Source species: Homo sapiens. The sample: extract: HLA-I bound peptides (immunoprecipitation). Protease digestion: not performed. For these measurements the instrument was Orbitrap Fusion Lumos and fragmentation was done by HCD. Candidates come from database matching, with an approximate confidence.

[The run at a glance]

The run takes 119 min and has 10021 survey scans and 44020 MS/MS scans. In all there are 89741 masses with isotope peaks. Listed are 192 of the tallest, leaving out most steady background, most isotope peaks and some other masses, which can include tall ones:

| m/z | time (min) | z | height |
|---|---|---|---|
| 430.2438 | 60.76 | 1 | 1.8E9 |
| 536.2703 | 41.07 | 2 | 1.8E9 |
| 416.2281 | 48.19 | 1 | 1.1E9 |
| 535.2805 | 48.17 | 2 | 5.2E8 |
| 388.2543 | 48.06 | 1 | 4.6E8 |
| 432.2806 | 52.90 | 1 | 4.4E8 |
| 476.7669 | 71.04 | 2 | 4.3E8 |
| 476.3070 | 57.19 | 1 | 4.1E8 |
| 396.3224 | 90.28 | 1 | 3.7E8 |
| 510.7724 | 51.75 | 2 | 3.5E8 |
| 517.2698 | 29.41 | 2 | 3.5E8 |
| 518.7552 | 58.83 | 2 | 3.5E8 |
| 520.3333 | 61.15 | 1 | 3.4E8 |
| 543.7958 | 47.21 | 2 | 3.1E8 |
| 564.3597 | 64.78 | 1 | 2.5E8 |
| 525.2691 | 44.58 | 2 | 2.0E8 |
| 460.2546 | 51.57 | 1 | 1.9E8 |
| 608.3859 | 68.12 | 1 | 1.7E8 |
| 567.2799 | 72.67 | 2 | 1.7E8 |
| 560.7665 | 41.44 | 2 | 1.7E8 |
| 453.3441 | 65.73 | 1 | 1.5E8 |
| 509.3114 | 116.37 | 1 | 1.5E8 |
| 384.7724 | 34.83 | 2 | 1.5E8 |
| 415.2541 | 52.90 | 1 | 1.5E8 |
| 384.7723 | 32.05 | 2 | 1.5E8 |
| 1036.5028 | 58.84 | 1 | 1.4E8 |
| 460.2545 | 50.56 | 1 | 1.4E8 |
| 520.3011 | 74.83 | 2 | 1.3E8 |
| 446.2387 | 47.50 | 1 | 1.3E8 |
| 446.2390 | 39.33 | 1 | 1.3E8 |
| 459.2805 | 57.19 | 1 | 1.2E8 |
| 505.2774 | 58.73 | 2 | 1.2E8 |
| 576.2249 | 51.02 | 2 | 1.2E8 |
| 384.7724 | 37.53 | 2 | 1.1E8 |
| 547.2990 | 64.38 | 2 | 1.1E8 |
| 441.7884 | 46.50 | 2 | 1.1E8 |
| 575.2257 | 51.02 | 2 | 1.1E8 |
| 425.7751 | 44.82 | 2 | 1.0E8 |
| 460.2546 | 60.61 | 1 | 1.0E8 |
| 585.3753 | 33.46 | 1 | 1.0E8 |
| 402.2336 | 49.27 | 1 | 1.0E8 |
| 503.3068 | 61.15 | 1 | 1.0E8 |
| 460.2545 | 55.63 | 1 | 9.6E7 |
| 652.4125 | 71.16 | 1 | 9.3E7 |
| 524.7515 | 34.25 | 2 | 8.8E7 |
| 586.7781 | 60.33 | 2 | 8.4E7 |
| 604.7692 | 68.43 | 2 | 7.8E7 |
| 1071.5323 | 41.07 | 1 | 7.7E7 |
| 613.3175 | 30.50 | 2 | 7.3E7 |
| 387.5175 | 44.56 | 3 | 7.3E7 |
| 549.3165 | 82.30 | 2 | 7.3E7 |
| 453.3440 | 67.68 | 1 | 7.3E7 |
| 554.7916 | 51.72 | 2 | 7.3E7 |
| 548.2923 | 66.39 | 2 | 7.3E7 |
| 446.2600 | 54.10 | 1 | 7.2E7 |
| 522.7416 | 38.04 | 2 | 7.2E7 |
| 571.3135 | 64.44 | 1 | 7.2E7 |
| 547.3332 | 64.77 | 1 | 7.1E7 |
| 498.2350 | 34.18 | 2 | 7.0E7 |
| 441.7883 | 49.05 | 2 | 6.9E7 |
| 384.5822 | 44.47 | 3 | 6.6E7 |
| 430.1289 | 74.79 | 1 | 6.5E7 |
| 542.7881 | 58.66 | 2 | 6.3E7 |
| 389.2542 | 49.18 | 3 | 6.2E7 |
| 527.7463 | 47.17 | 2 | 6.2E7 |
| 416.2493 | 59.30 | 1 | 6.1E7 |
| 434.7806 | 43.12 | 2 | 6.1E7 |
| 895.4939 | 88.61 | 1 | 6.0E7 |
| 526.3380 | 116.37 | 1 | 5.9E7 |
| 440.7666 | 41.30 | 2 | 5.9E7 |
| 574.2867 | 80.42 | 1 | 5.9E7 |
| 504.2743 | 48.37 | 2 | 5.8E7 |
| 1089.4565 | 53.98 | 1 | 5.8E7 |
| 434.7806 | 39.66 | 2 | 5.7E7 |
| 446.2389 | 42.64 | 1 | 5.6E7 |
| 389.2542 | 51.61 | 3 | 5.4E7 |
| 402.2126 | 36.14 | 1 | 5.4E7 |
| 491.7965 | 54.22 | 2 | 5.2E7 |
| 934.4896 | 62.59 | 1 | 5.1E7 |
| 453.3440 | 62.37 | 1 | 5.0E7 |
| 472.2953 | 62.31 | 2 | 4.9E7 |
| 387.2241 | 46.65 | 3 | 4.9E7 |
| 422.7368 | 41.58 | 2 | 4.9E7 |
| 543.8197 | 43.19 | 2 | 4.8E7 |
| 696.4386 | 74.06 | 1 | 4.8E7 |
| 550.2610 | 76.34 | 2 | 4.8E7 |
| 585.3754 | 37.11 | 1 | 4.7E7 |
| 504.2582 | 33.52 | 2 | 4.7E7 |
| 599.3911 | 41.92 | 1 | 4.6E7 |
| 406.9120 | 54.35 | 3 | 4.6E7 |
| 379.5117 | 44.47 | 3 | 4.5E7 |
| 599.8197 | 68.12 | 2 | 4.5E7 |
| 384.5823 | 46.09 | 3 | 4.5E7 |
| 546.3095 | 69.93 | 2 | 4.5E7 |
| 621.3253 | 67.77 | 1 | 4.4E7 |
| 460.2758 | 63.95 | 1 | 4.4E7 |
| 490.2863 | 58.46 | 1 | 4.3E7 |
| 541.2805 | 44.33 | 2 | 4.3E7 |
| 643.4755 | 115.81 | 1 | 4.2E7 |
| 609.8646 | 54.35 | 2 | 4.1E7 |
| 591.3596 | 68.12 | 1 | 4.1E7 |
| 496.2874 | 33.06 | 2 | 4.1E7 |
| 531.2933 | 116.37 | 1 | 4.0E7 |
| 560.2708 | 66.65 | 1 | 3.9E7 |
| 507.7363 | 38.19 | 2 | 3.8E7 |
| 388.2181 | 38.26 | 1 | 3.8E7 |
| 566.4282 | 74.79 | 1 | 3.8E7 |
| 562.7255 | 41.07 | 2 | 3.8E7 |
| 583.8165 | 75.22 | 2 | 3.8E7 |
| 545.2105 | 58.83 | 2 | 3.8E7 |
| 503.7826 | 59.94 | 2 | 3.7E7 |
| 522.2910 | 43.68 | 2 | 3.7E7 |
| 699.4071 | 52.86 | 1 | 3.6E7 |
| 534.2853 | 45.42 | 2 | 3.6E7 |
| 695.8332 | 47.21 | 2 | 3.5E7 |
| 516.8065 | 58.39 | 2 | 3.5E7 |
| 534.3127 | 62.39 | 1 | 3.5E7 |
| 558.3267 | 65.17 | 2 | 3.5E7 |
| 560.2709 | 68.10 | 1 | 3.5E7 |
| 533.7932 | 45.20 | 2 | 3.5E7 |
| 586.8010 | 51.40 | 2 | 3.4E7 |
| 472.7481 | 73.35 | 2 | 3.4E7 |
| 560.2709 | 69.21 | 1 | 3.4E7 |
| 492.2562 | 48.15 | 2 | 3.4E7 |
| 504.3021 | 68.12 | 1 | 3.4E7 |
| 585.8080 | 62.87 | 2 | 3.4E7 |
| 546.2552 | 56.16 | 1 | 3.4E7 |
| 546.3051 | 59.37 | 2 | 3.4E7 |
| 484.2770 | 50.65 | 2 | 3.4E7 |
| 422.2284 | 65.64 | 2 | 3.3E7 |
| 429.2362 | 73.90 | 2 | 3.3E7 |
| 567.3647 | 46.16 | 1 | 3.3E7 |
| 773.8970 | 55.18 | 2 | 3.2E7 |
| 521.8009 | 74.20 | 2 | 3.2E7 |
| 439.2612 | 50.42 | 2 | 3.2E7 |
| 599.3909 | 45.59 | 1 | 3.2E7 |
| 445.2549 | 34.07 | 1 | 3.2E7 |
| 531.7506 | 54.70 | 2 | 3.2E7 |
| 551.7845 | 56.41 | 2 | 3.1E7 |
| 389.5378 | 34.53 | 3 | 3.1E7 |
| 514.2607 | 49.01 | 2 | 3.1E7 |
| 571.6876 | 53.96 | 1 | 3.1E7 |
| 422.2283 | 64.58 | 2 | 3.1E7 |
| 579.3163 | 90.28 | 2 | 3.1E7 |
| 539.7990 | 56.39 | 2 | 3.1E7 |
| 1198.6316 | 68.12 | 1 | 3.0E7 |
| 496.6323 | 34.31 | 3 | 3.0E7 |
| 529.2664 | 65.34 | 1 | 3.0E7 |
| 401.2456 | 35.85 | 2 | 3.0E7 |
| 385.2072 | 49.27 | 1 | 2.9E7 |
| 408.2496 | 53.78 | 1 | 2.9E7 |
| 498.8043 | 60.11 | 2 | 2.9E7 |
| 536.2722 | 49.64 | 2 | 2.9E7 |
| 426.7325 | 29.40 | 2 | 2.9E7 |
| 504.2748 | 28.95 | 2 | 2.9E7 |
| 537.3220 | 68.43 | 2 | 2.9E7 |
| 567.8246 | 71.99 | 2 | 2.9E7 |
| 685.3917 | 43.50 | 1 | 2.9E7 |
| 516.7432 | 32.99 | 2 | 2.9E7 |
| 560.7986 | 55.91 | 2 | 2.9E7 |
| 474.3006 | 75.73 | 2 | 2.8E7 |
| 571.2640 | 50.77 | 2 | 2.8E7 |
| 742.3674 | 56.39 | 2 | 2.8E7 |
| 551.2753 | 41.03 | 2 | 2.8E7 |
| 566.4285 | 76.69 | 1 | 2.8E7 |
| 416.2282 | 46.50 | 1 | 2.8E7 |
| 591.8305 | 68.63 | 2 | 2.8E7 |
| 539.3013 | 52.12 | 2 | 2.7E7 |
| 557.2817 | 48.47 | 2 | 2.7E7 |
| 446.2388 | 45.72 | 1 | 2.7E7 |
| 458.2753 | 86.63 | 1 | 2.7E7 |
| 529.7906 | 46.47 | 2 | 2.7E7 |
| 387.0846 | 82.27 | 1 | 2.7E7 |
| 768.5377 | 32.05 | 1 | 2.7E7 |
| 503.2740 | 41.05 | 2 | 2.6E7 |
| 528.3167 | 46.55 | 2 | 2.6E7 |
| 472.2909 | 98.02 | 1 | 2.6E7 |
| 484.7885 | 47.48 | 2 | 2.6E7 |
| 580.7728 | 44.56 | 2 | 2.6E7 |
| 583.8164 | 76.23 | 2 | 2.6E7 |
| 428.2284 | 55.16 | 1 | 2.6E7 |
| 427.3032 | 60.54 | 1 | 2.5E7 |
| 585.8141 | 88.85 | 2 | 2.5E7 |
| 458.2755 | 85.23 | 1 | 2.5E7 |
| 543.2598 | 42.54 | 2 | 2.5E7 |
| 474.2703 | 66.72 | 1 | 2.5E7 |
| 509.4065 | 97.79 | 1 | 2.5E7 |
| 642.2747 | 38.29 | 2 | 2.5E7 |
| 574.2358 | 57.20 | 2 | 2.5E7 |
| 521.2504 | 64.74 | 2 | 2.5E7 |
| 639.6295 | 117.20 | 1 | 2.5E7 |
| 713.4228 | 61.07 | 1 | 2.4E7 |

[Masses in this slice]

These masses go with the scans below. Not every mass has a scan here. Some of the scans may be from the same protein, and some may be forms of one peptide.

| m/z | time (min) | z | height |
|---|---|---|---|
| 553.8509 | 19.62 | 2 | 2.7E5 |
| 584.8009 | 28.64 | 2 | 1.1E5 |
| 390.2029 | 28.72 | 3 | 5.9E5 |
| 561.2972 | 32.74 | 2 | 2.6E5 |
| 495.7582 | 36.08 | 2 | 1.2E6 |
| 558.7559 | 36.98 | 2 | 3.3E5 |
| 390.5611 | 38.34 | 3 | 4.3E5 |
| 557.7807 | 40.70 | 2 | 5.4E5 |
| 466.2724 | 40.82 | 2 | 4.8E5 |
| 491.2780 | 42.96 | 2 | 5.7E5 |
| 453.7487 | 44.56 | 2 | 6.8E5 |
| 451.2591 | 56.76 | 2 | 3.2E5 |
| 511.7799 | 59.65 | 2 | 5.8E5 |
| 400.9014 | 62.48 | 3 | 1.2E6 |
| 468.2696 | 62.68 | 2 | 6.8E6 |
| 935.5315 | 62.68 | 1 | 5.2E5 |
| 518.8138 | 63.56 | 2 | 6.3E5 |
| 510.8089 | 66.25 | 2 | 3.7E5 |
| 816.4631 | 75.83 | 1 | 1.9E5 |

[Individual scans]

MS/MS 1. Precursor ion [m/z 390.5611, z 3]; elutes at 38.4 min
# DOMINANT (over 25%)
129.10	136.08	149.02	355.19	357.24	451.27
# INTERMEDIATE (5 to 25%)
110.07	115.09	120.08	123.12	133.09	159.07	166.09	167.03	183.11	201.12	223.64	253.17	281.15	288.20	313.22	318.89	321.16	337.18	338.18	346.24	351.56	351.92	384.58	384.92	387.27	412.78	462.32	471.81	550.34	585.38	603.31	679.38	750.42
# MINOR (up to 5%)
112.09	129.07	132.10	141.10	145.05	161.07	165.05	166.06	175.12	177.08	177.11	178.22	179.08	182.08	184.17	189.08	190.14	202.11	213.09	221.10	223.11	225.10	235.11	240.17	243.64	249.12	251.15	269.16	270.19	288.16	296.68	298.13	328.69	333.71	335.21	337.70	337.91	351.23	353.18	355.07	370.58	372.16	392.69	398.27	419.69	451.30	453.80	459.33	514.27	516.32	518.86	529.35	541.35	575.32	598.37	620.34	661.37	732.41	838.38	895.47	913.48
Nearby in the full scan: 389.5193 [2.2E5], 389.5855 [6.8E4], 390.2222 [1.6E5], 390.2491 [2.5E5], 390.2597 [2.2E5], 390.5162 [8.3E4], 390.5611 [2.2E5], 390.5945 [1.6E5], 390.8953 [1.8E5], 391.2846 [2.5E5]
Ranking:
#1 KKYAEVLRY | 99%
Annotation: 112.09 [imm. R-NH3] | 129.10 [b2++] | 136.08 [imm. Y] | 182.08 [y1] | 240.17 [b2-NH3] | 321.16 [y2-NH3] | 338.18 [y2] | 451.27 [y3] | 550.34 [y4] | 603.31 [b5-NH3] | 620.34 [b5] | 661.37 [y5-H2O] | 679.38 [y5] | 732.41 [y6-H2O] | 750.42 [y6] | 895.47 [y7-H2O] | 913.48 [y7]

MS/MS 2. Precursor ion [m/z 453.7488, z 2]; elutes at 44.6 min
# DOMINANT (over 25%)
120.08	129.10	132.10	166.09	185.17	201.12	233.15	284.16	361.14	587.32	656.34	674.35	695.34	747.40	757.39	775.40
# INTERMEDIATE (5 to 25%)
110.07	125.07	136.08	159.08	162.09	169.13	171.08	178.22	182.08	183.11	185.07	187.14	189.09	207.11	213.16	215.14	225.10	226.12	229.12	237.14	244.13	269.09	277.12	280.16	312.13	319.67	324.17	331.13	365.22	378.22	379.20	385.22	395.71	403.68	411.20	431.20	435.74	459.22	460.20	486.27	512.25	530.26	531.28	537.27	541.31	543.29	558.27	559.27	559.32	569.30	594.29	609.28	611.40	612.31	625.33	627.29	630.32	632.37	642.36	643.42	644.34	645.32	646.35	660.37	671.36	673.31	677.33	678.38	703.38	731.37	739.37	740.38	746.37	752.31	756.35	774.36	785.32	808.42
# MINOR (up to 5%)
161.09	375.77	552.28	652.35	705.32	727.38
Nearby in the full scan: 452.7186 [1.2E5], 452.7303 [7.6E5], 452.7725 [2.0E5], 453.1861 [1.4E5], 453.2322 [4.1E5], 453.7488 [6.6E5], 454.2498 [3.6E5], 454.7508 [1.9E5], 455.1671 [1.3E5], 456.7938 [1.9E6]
Ranking:
#1 DLRTTSTL | 99%
Annotation: 132.10 [y1] | 201.12 [a2] | 215.14 [y2-H2O] | 229.12 [b2] | 233.15 [y2] | 379.20 [b7-H2O++] | 385.22 [b3] | 486.27 [b4] | 559.32 [a5] | 569.30 [b5-H2O] | 587.32 [b5] | 646.35 [a6] | 656.34 [b6-H2O] | 660.37 [y6-H2O] | 674.35 [b6] | 678.38 [y6] | 747.40 [a7] | 757.39 [b7-H2O] | 775.40 [b7]

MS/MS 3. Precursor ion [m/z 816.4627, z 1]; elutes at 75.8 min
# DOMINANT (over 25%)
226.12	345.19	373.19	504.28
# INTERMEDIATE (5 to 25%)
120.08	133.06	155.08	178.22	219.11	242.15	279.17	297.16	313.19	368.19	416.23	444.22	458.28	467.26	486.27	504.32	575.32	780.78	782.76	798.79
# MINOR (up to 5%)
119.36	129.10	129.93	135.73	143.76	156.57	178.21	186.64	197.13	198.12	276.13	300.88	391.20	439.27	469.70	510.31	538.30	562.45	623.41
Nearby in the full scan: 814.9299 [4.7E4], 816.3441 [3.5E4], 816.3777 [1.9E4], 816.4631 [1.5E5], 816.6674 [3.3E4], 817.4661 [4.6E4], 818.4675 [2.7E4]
Ranking:
#1 AAVAPGAFL | 99%
Annotation: 120.08 [imm. F] | 226.12 [APG internal] | 242.15 [b3] | 276.13 [GAF internal] | 279.17 [y2] | 297.16 [APGA internal] | 313.19 [b4] | 373.19 [PGAF internal] | 439.27 [a6] | 467.26 [b6] | 504.28 [y5] | 510.31 [a7] | 538.30 [b7] | 575.32 [y6]

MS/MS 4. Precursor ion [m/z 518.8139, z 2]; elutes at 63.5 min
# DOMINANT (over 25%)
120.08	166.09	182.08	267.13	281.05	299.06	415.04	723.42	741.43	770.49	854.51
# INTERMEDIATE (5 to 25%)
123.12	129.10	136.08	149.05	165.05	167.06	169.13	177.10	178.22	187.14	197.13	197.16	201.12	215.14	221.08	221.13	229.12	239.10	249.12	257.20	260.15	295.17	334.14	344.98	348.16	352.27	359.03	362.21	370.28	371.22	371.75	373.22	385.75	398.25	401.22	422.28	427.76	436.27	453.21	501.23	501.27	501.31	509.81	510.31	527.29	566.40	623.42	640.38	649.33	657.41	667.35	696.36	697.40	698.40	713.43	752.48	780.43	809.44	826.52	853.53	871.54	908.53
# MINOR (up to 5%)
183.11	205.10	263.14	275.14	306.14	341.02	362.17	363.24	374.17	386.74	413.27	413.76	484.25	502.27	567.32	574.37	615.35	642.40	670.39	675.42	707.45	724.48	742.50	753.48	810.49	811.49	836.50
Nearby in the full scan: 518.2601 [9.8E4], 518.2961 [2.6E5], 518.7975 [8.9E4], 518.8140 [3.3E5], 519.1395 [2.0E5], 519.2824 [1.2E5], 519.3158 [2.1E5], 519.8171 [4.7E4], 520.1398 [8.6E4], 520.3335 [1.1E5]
Ranking:
#1 KKLPVGFTF | 99%
Annotation: 120.08 [imm. F] | 166.09 [y1] | 249.12 [y2-H2O] | 257.20 [b2] | 267.13 [y2] | 306.14 [GFT internal] | 352.27 [b3-H2O] | 370.28 [b3] | 385.75 [b7++] | 401.22 [PVGF internal] | 427.76 [b8-NH3++] | 436.27 [b8++] | 453.21 [y4-H2O] | 502.27 [PVGFT internal] | 509.81 [precursor-H2O++] | 510.31 [precursor-NH3++] | 566.40 [b5] | 623.42 [b6] | 649.33 [y6-H2O] | 667.35 [y6] | 742.50 [a7] | 752.48 [b7-H2O] | 770.49 [b7] | 780.43 [y7] | 853.53 [b8-H2O] | 854.51 [b8-NH3] | 871.54 [b8] | 908.53 [y8]

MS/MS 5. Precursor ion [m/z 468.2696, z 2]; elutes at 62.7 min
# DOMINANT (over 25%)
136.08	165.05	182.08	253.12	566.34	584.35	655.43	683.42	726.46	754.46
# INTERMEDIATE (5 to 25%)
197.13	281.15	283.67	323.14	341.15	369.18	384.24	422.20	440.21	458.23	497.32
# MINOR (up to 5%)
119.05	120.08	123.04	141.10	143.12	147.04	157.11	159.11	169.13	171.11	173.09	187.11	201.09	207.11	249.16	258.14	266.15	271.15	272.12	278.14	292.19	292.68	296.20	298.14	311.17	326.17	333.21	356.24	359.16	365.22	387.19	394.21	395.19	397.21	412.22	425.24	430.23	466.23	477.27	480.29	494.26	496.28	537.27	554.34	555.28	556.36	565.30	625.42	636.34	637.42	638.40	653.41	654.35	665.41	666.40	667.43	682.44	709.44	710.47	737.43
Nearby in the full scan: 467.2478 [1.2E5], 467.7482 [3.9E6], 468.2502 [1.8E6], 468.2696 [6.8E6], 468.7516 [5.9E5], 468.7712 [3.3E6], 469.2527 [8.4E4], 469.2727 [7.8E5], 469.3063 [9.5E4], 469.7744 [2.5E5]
Ranking:
#1 RNLLSVAY | 99%
Annotation: 136.08 [imm. Y] | 143.12 [VA-CO internal] | 159.11 [SV-CO internal] | 171.11 [VA internal] | 182.08 [y1] | 187.11 [SV internal] | 249.16 [b4++] | 253.12 [y2] | 258.14 [SVA internal] | 271.15 [b2] | 283.67 [b5-H2O++] | 292.68 [b5++] | 333.21 [b6-H2O++] | 356.24 [a3] | 384.24 [b3] | 480.29 [b4-NH3] | 497.32 [b4] | 556.36 [a5] | 566.34 [b5-H2O] | 584.35 [b5] | 655.43 [a6] | 665.41 [b6-H2O] | 666.40 [b6-NH3] | 683.42 [b6] | 726.46 [a7] | 737.43 [b7-NH3] | 754.46 [b7]

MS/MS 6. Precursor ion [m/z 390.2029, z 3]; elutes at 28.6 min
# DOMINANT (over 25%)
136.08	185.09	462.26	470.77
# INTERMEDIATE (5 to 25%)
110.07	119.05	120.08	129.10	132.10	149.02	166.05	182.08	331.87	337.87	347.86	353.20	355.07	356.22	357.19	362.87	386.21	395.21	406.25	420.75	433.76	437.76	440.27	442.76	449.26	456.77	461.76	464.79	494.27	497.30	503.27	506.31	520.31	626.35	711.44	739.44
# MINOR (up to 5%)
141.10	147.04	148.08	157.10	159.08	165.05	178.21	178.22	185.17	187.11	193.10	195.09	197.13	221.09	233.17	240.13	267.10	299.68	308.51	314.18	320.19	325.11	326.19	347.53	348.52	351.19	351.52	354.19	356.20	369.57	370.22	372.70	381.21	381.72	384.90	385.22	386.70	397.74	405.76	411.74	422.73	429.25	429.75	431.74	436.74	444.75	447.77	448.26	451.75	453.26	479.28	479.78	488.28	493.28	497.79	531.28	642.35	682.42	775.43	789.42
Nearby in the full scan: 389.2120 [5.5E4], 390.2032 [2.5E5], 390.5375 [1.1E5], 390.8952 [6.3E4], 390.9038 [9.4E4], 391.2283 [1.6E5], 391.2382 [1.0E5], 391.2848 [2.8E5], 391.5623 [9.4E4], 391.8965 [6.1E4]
Ranking:
#1 YGHRKFITM[Oxidation] | 98%
Annotation: 110.07 [imm. H] | 120.08 [imm. F] | 136.08 [imm. Y] | 166.05 [y1] | 193.10 [a2] | 221.09 [b2] | 267.10 [y2] | 351.19 [GHR internal] | 386.21 [b6-H2O++] | 386.70 [b6-NH3++] | 395.21 [b6++] | 451.75 [b7++] | 479.28 [GHRK internal] | 493.28 [b8-H2O++] | 494.27 [y8-H2O++] | 503.27 [y8++] | 642.35 [b5] | 789.42 [b6]

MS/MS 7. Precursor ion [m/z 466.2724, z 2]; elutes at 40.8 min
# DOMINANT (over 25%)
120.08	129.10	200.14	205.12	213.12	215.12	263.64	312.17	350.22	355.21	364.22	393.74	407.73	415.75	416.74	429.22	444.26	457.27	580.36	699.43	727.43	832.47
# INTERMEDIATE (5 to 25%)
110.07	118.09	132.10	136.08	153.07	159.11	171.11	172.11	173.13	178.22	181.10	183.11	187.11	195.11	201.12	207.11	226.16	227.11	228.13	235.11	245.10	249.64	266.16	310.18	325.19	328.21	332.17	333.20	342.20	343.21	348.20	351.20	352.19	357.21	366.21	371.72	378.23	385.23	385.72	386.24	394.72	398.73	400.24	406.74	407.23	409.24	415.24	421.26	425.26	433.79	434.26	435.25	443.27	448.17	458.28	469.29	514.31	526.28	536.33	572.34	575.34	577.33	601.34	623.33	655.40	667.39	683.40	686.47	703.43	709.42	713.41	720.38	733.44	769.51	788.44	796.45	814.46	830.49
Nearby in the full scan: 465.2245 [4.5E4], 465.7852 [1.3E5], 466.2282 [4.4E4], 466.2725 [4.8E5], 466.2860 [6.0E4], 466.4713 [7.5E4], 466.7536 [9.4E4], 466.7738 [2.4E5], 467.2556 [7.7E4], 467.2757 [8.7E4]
Ranking:
#1 TPRPKFSV | 99%
Annotation: 118.09 [y1] | 120.08 [imm. F] | 171.11 [a2] | 181.10 [b2-H2O] | 187.11 [y2-H2O] | 205.12 [y2] | 352.19 [y3] | 355.21 [b3] | 364.22 [b6++] | 398.73 [b7-H2O++] | 406.74 [y7-H2O++] | 407.23 [y7-NH3++] | 407.73 [b7++] | 415.75 [y7++] | 457.27 [precursor-H2O++] | 577.33 [y5] | 580.36 [b5] | 699.43 [a6] | 709.42 [b6-H2O] | 713.41 [PRPKFS internal] | 727.43 [b6] | 733.44 [y6] | 796.45 [b7-H2O] | 814.46 [b7] | 830.49 [y7]

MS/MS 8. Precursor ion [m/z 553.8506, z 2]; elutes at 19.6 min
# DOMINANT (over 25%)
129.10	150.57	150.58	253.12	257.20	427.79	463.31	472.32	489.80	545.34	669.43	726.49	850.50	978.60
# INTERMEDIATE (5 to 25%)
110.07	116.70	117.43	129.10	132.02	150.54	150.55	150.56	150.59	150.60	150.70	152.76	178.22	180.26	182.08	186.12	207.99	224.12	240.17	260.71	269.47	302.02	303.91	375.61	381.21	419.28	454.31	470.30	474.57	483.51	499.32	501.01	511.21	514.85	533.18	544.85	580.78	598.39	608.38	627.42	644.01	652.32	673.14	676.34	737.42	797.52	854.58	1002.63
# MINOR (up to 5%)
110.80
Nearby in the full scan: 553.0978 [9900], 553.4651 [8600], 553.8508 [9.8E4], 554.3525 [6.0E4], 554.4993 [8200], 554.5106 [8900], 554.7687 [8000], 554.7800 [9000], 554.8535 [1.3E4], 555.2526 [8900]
Ranking:
#1 KKLEKVKAY | 99%
Annotation: 182.08 [y1] | 240.17 [b2-NH3] | 253.12 [y2] | 257.20 [b2] | 381.21 [y3] | 419.28 [b7-NH3++] | 427.79 [b7++] | 454.31 [b8-H2O++] | 463.31 [b8++] | 470.30 [LEKV internal] | 489.80 [y8++] | 499.32 [b4] | 544.85 [precursor-H2O++] | 545.34 [precursor-NH3++] | 608.38 [y5] | 627.42 [b5] | 726.49 [b6] | 737.42 [y6] | 850.50 [y7] | 854.58 [b7] | 978.60 [y8]

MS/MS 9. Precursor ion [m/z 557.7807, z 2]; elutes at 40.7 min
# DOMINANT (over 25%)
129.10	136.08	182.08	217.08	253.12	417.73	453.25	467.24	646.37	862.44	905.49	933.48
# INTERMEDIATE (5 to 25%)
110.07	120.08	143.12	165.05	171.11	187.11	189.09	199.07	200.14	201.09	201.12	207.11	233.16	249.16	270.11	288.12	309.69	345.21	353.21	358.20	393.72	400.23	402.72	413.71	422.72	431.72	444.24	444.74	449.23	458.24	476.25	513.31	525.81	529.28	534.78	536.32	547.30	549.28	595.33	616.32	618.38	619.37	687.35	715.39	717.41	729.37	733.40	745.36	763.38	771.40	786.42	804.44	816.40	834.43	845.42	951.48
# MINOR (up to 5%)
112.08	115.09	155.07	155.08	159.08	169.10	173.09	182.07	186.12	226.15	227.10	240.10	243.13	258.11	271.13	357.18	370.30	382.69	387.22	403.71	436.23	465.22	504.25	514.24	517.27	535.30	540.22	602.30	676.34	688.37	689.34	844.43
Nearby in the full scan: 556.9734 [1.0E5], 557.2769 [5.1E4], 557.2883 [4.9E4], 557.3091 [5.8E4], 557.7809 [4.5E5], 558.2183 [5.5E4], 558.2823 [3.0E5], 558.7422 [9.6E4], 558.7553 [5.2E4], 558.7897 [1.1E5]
Ranking:
#1 RKDFVSEAY | 99%
Annotation: 120.08 [imm. F] | 136.08 [imm. Y] | 169.10 [VS-H2O internal] | 173.09 [EA-CO internal] | 182.08 [y1] | 187.11 [VS internal] | 189.09 [SE-CO internal] | 199.07 [SE-H2O internal] | 201.09 [EA internal] | 217.08 [SE internal] | 253.12 [y2] | 270.11 [SEA-H2O internal] | 288.12 [SEA internal] | 358.20 [b6-H2O++] | 400.23 [b3] | 422.72 [b7-H2O++] | 431.72 [b7++] | 458.24 [b8-H2O++] | 467.24 [b8++] | 547.30 [b4] | 646.37 [b5] | 715.39 [b6-H2O] | 733.40 [b6] | 844.43 [b7-H2O] | 845.42 [b7-NH3] | 862.44 [b7] | 905.49 [a8] | 933.48 [b8]

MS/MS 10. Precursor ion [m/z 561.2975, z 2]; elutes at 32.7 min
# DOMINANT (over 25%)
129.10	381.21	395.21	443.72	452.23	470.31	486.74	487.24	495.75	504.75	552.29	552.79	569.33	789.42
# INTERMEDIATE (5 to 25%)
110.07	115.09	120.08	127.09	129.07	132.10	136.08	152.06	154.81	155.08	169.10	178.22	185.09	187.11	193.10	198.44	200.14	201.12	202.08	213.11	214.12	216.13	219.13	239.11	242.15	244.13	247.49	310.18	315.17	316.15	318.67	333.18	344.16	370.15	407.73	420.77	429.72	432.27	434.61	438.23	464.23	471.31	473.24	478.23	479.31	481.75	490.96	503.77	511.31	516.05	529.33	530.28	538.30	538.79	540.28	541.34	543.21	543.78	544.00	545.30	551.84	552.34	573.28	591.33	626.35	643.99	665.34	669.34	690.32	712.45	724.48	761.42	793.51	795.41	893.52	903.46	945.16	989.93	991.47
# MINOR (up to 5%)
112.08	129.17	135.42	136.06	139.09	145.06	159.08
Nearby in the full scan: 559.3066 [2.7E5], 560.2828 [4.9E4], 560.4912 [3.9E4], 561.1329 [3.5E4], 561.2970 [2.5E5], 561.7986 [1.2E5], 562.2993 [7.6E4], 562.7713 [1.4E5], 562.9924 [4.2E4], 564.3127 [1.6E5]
Ranking:
#1 RKFHGYNSL | 99%
Annotation: 110.07 [imm. H] | 120.08 [imm. F] | 132.10 [y1] | 136.08 [imm. Y] | 201.12 [y2-H2O] | 202.08 [NS internal] | 219.13 [y2] | 315.17 [y3-H2O] | 316.15 [y3-NH3] | 333.18 [y3] | 395.21 [b6++] | 432.27 [b3] | 443.72 [b7-NH3++] | 452.23 [b7++] | 478.23 [y4-H2O] | 486.74 [b8-H2O++] | 487.24 [b8-NH3++] | 495.75 [b8++] | 541.34 [a4] | 552.29 [precursor-H2O++] | 552.79 [precursor-NH3++] | 569.33 [b4] | 626.35 [b5] | 690.32 [y6] | 761.42 [a6] | 789.42 [b6] | 903.46 [b7]

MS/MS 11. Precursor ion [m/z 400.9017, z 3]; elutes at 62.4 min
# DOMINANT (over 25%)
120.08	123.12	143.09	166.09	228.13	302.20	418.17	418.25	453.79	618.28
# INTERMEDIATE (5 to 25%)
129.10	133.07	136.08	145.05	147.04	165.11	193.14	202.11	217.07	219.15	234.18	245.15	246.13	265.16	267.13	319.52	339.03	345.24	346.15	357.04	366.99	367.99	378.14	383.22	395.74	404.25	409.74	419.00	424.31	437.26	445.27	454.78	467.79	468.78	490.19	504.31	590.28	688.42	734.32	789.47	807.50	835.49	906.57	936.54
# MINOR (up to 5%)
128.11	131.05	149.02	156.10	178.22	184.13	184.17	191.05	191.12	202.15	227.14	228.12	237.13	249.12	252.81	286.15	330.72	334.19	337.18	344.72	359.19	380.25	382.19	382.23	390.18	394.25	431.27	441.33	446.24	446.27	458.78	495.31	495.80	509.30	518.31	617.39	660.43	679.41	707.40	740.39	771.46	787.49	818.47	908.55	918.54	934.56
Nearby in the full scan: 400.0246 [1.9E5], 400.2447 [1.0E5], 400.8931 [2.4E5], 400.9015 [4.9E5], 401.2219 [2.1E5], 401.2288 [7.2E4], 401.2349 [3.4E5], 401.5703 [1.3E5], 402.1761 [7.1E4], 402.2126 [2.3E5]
Ranking:
#1 KKRGFAFVTF | 99%
Annotation: 120.08 [imm. F] | 129.10 [b2++] | 166.09 [y1] | 249.12 [y2-H2O] | 267.13 [y2] | 344.72 [b6++] | 409.74 [b7-NH3++] | 418.25 [b7++] | 458.78 [b8-H2O++] | 467.79 [b8++] | 509.30 [b9-H2O++] | 518.31 [b9++] | 617.39 [b5] | 660.43 [a6] | 688.42 [b6] | 807.50 [a7] | 818.47 [b7-NH3] | 835.49 [b7] | 906.57 [a8] | 934.56 [b8]

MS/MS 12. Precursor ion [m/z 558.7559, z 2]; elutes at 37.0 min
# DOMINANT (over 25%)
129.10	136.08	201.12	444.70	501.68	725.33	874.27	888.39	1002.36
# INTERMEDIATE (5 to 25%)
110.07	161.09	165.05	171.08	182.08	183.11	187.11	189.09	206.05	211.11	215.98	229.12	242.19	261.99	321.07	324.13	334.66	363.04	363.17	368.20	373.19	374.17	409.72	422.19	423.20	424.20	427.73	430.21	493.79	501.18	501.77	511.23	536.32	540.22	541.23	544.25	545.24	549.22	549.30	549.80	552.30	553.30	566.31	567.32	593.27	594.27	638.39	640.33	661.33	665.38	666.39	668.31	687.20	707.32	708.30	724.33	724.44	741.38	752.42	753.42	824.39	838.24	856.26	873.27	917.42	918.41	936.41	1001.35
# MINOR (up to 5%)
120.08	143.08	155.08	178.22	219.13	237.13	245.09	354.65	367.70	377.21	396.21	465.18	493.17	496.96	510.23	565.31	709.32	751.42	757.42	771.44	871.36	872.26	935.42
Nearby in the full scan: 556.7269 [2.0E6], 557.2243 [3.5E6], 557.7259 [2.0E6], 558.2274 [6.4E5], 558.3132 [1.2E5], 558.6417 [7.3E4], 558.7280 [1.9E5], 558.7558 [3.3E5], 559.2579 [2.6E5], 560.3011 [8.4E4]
Ranking:
#1 EVYGPM[Oxidation]KNY | 95%
Annotation: 136.08 [imm. Y] | 182.08 [y1] | 201.12 [a2] | 211.11 [b2-H2O] | 229.12 [b2] | 334.66 [y5++] | 354.65 [y6-NH3++] | 363.17 [y6++] | 373.19 [PM[Oxidation]K internal] | 374.17 [b3-H2O] | 430.21 [GPM[Oxidation]K internal] | 444.70 [y7++] | 465.18 [YGPM[Oxidation] internal] | 661.33 [y6-CH4SO] | 668.31 [y5] | 708.30 [y6-NH3] | 725.33 [y6] | 824.39 [y7-CH4SO] | 871.36 [y7-NH3] | 888.39 [y7] | 917.42 [b8-H2O] | 918.41 [b8-NH3] | 935.42 [b8]

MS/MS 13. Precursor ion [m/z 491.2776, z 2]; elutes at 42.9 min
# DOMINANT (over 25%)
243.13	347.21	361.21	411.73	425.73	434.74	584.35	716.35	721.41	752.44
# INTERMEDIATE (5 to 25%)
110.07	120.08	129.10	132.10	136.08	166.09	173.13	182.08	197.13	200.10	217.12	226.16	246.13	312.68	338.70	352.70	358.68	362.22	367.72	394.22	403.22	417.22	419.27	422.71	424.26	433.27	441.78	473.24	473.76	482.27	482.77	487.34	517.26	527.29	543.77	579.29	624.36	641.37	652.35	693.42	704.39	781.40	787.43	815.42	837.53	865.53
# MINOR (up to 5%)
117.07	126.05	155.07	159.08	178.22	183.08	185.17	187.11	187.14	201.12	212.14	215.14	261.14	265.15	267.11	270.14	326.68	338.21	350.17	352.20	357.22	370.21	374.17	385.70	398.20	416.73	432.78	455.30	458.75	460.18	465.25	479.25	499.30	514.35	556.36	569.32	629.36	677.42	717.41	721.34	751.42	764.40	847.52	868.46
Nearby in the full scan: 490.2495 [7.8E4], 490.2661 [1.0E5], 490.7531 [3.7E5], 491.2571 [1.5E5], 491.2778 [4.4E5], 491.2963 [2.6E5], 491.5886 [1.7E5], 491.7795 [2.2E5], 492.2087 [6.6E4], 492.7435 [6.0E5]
Ranking:
#1 SLRLNHEL | 95%
Annotation: 110.07 [imm. H] | 132.10 [y1] | 173.13 [a2] | 201.12 [b2] | 243.13 [y2-H2O] | 261.14 [y2] | 352.20 [b6-H2O++] | 352.70 [b6-NH3++] | 357.22 [b3] | 361.21 [b6++] | 398.20 [y3] | 416.73 [b7-H2O++] | 417.22 [b7-NH3++] | 425.73 [b7++] | 482.27 [precursor-H2O++] | 482.77 [precursor-NH3++] | 556.36 [a5] | 584.35 [b5] | 693.42 [a6] | 704.39 [b6-NH3] | 721.41 [b6] | 764.40 [y6-NH3]

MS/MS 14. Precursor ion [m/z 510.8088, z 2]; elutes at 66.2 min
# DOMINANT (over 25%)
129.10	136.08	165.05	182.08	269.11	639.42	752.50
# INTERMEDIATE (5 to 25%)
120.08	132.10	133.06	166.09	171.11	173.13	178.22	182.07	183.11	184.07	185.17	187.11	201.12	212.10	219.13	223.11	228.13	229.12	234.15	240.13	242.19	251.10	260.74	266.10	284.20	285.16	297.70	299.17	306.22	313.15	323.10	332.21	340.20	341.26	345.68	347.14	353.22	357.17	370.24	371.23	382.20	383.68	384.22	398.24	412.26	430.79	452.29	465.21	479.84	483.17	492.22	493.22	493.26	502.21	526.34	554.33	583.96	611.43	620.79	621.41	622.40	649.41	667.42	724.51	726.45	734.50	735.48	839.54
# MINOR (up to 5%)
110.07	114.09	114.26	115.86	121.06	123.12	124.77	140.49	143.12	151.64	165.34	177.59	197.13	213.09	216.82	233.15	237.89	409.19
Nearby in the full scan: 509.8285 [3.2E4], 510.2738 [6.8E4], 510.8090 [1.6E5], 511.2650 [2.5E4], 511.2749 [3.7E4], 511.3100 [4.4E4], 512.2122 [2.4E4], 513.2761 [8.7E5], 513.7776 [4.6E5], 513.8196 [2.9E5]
Ranking:
#1 IKVQGILSY | 60%
#2 KVANIILSY | 40%
More than one peptide fits the precursor and some of the fragments.
Annotation (first sequence): 136.08 [imm. Y] | 143.12 [GI-CO internal] | 171.11 [GI internal] | 173.13 [LS-CO internal] | 182.08 [y1] | 183.11 [LS-H2O internal] | 201.12 [LS internal] | 228.13 [VQ internal] | 242.19 [b2] | 251.10 [y2-H2O] | 269.11 [y2] | 284.20 [GIL internal] | 285.16 [VQG internal] | 299.17 [QGI internal] | 341.26 [b3] | 371.23 [GILS internal] | 382.20 [y3] | 398.24 [VQGI internal] | 412.26 [QGIL internal] | 452.29 [b4-NH3] | 526.34 [b5] | 611.43 [a6] | 621.41 [b6-H2O] | 622.40 [b6-NH3] | 639.42 [b6] | 724.51 [a7] | 734.50 [b7-H2O] | 735.48 [b7-NH3] | 752.50 [b7] | 839.54 [b8]

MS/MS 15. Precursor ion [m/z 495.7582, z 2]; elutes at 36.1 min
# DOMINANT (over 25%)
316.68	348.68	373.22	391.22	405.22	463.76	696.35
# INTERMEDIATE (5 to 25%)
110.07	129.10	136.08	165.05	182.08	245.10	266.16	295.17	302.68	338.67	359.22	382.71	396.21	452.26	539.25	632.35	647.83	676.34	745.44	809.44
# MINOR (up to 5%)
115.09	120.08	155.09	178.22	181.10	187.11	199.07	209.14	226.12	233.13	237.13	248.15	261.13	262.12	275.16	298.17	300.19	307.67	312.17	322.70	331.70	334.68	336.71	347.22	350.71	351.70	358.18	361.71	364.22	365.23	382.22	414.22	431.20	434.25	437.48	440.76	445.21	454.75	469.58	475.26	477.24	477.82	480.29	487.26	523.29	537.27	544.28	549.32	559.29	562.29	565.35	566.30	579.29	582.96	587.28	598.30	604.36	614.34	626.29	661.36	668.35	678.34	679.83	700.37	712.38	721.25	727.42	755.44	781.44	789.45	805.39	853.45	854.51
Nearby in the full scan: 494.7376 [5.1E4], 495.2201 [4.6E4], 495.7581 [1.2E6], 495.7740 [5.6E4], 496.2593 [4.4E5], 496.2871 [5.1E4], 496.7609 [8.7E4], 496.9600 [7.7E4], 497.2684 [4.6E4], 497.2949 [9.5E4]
Ranking:
#1 HKVSPM[Oxidation]LY | 99%
Annotation: 110.07 [imm. H] | 136.08 [imm. Y] | 182.08 [y1] | 248.15 [b2-H2O] | 266.16 [b2] | 275.16 [b5++] | 295.17 [y2] | 347.22 [b3-H2O] | 348.68 [b6++] | 358.18 [PM[Oxidation]L internal] | 365.23 [b3] | 396.21 [b7-H2O++] | 405.22 [b7++] | 431.20 [VSPM[Oxidation] internal] | 434.25 [b4-H2O] | 445.21 [SPM[Oxidation]L internal] | 452.26 [b4] | 463.76 [precursor-CH4SO++] | 475.26 [y4-CH4SO] | 539.25 [y4] | 549.32 [b5] | 562.29 [y5-CH4SO] | 626.29 [y5] | 632.35 [b6-CH4SO] | 661.36 [y6-CH4SO] | 668.35 [a6] | 678.34 [b6-H2O] | 696.35 [b6] | 745.44 [b7-CH4SO] | 781.44 [a7] | 789.45 [y7-CH4SO] | 809.44 [b7] | 853.45 [y7]

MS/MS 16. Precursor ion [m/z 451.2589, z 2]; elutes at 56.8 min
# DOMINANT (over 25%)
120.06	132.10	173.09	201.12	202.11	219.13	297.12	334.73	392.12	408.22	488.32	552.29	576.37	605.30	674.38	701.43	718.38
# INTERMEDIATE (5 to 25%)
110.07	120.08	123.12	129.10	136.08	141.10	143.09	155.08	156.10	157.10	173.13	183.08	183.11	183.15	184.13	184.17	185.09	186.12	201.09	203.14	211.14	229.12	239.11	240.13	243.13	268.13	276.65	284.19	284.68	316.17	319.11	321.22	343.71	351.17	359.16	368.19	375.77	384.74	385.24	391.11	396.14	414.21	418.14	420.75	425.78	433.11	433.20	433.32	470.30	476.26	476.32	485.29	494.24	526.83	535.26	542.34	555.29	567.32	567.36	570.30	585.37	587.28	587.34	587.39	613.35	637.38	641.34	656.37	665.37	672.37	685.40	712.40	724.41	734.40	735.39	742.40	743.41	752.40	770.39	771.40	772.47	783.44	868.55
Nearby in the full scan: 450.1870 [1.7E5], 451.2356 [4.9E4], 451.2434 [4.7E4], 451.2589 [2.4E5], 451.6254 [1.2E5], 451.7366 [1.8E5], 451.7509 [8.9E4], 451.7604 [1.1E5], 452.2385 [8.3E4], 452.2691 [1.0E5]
Ranking:
#1 EANVRLSL | 99%
Annotation: 132.10 [y1] | 173.09 [a2] | 183.08 [b2-H2O] | 201.09 [b2] | 201.12 [y2-H2O] | 219.13 [y2] | 276.65 [b5-H2O++] | 297.12 [b3-H2O] | 488.32 [y4] | 552.29 [b5-H2O] | 570.30 [b5] | 587.39 [y5] | 665.37 [b6-H2O] | 701.43 [y6] | 752.40 [b7-H2O] | 772.47 [y7]

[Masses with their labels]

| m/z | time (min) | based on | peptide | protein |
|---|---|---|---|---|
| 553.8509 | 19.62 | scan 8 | KKLEKVKAY | YWHAH |
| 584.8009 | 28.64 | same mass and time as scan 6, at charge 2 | YGHRKFITM[Oxidation] | ABHD2 |
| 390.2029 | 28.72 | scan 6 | YGHRKFITM[Oxidation] | ABHD2 |
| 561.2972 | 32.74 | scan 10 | RKFHGYNSL | ABHD2 |
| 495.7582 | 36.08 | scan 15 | HKVSPM[Oxidation]LY | CUL4A |
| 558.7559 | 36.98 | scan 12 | EVYGPM[Oxidation]KNY | ANPEP |
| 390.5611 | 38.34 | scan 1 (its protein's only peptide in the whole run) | KKYAEVLRY | PPID (rests on one peptide) |
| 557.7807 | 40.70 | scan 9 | RKDFVSEAY | CYFIP1 (or a close relative) |
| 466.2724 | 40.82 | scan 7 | TPRPKFSV | RPL10A |
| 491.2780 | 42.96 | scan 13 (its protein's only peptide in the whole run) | SLRLNHEL | ATF6 (rests on one peptide) |
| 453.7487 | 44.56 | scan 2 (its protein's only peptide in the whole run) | DLRTTSTL | SENP7 (rests on one peptide) |
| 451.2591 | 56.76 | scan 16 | EANVRLSL | DCTN1 |
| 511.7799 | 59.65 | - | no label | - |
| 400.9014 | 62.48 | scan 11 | KKRGFAFVTF | HNRNPA3 (or a close relative) |
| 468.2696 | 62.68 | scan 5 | RNLLSVAY | YWHAH (or a close relative) |
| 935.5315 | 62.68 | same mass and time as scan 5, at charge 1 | RNLLSVAY | YWHAH (or a close relative) |
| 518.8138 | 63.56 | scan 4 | KKLPVGFTF | HK1 |
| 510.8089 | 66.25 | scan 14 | IKVQGILSY (uncertain) | TAPT1, if the peptide is right |
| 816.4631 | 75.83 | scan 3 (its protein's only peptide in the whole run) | AAVAPGAFL | IGFALS (rests on one peptide) |

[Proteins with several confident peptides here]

- Scans 5 and 8: 2 peptides of 14-3-3 protein eta (YWHAH, Q04917). These scans cover residues 42-49 and 77-85 of its 246 residues. 1 of the peptides could also come from a close relative.
- Scans 6 and 10: 2 peptides of Monoacylglycerol lipase ABHD2 (ABHD2, P08910). These scans cover residues 95-103 and 309-317 of its 425 residues.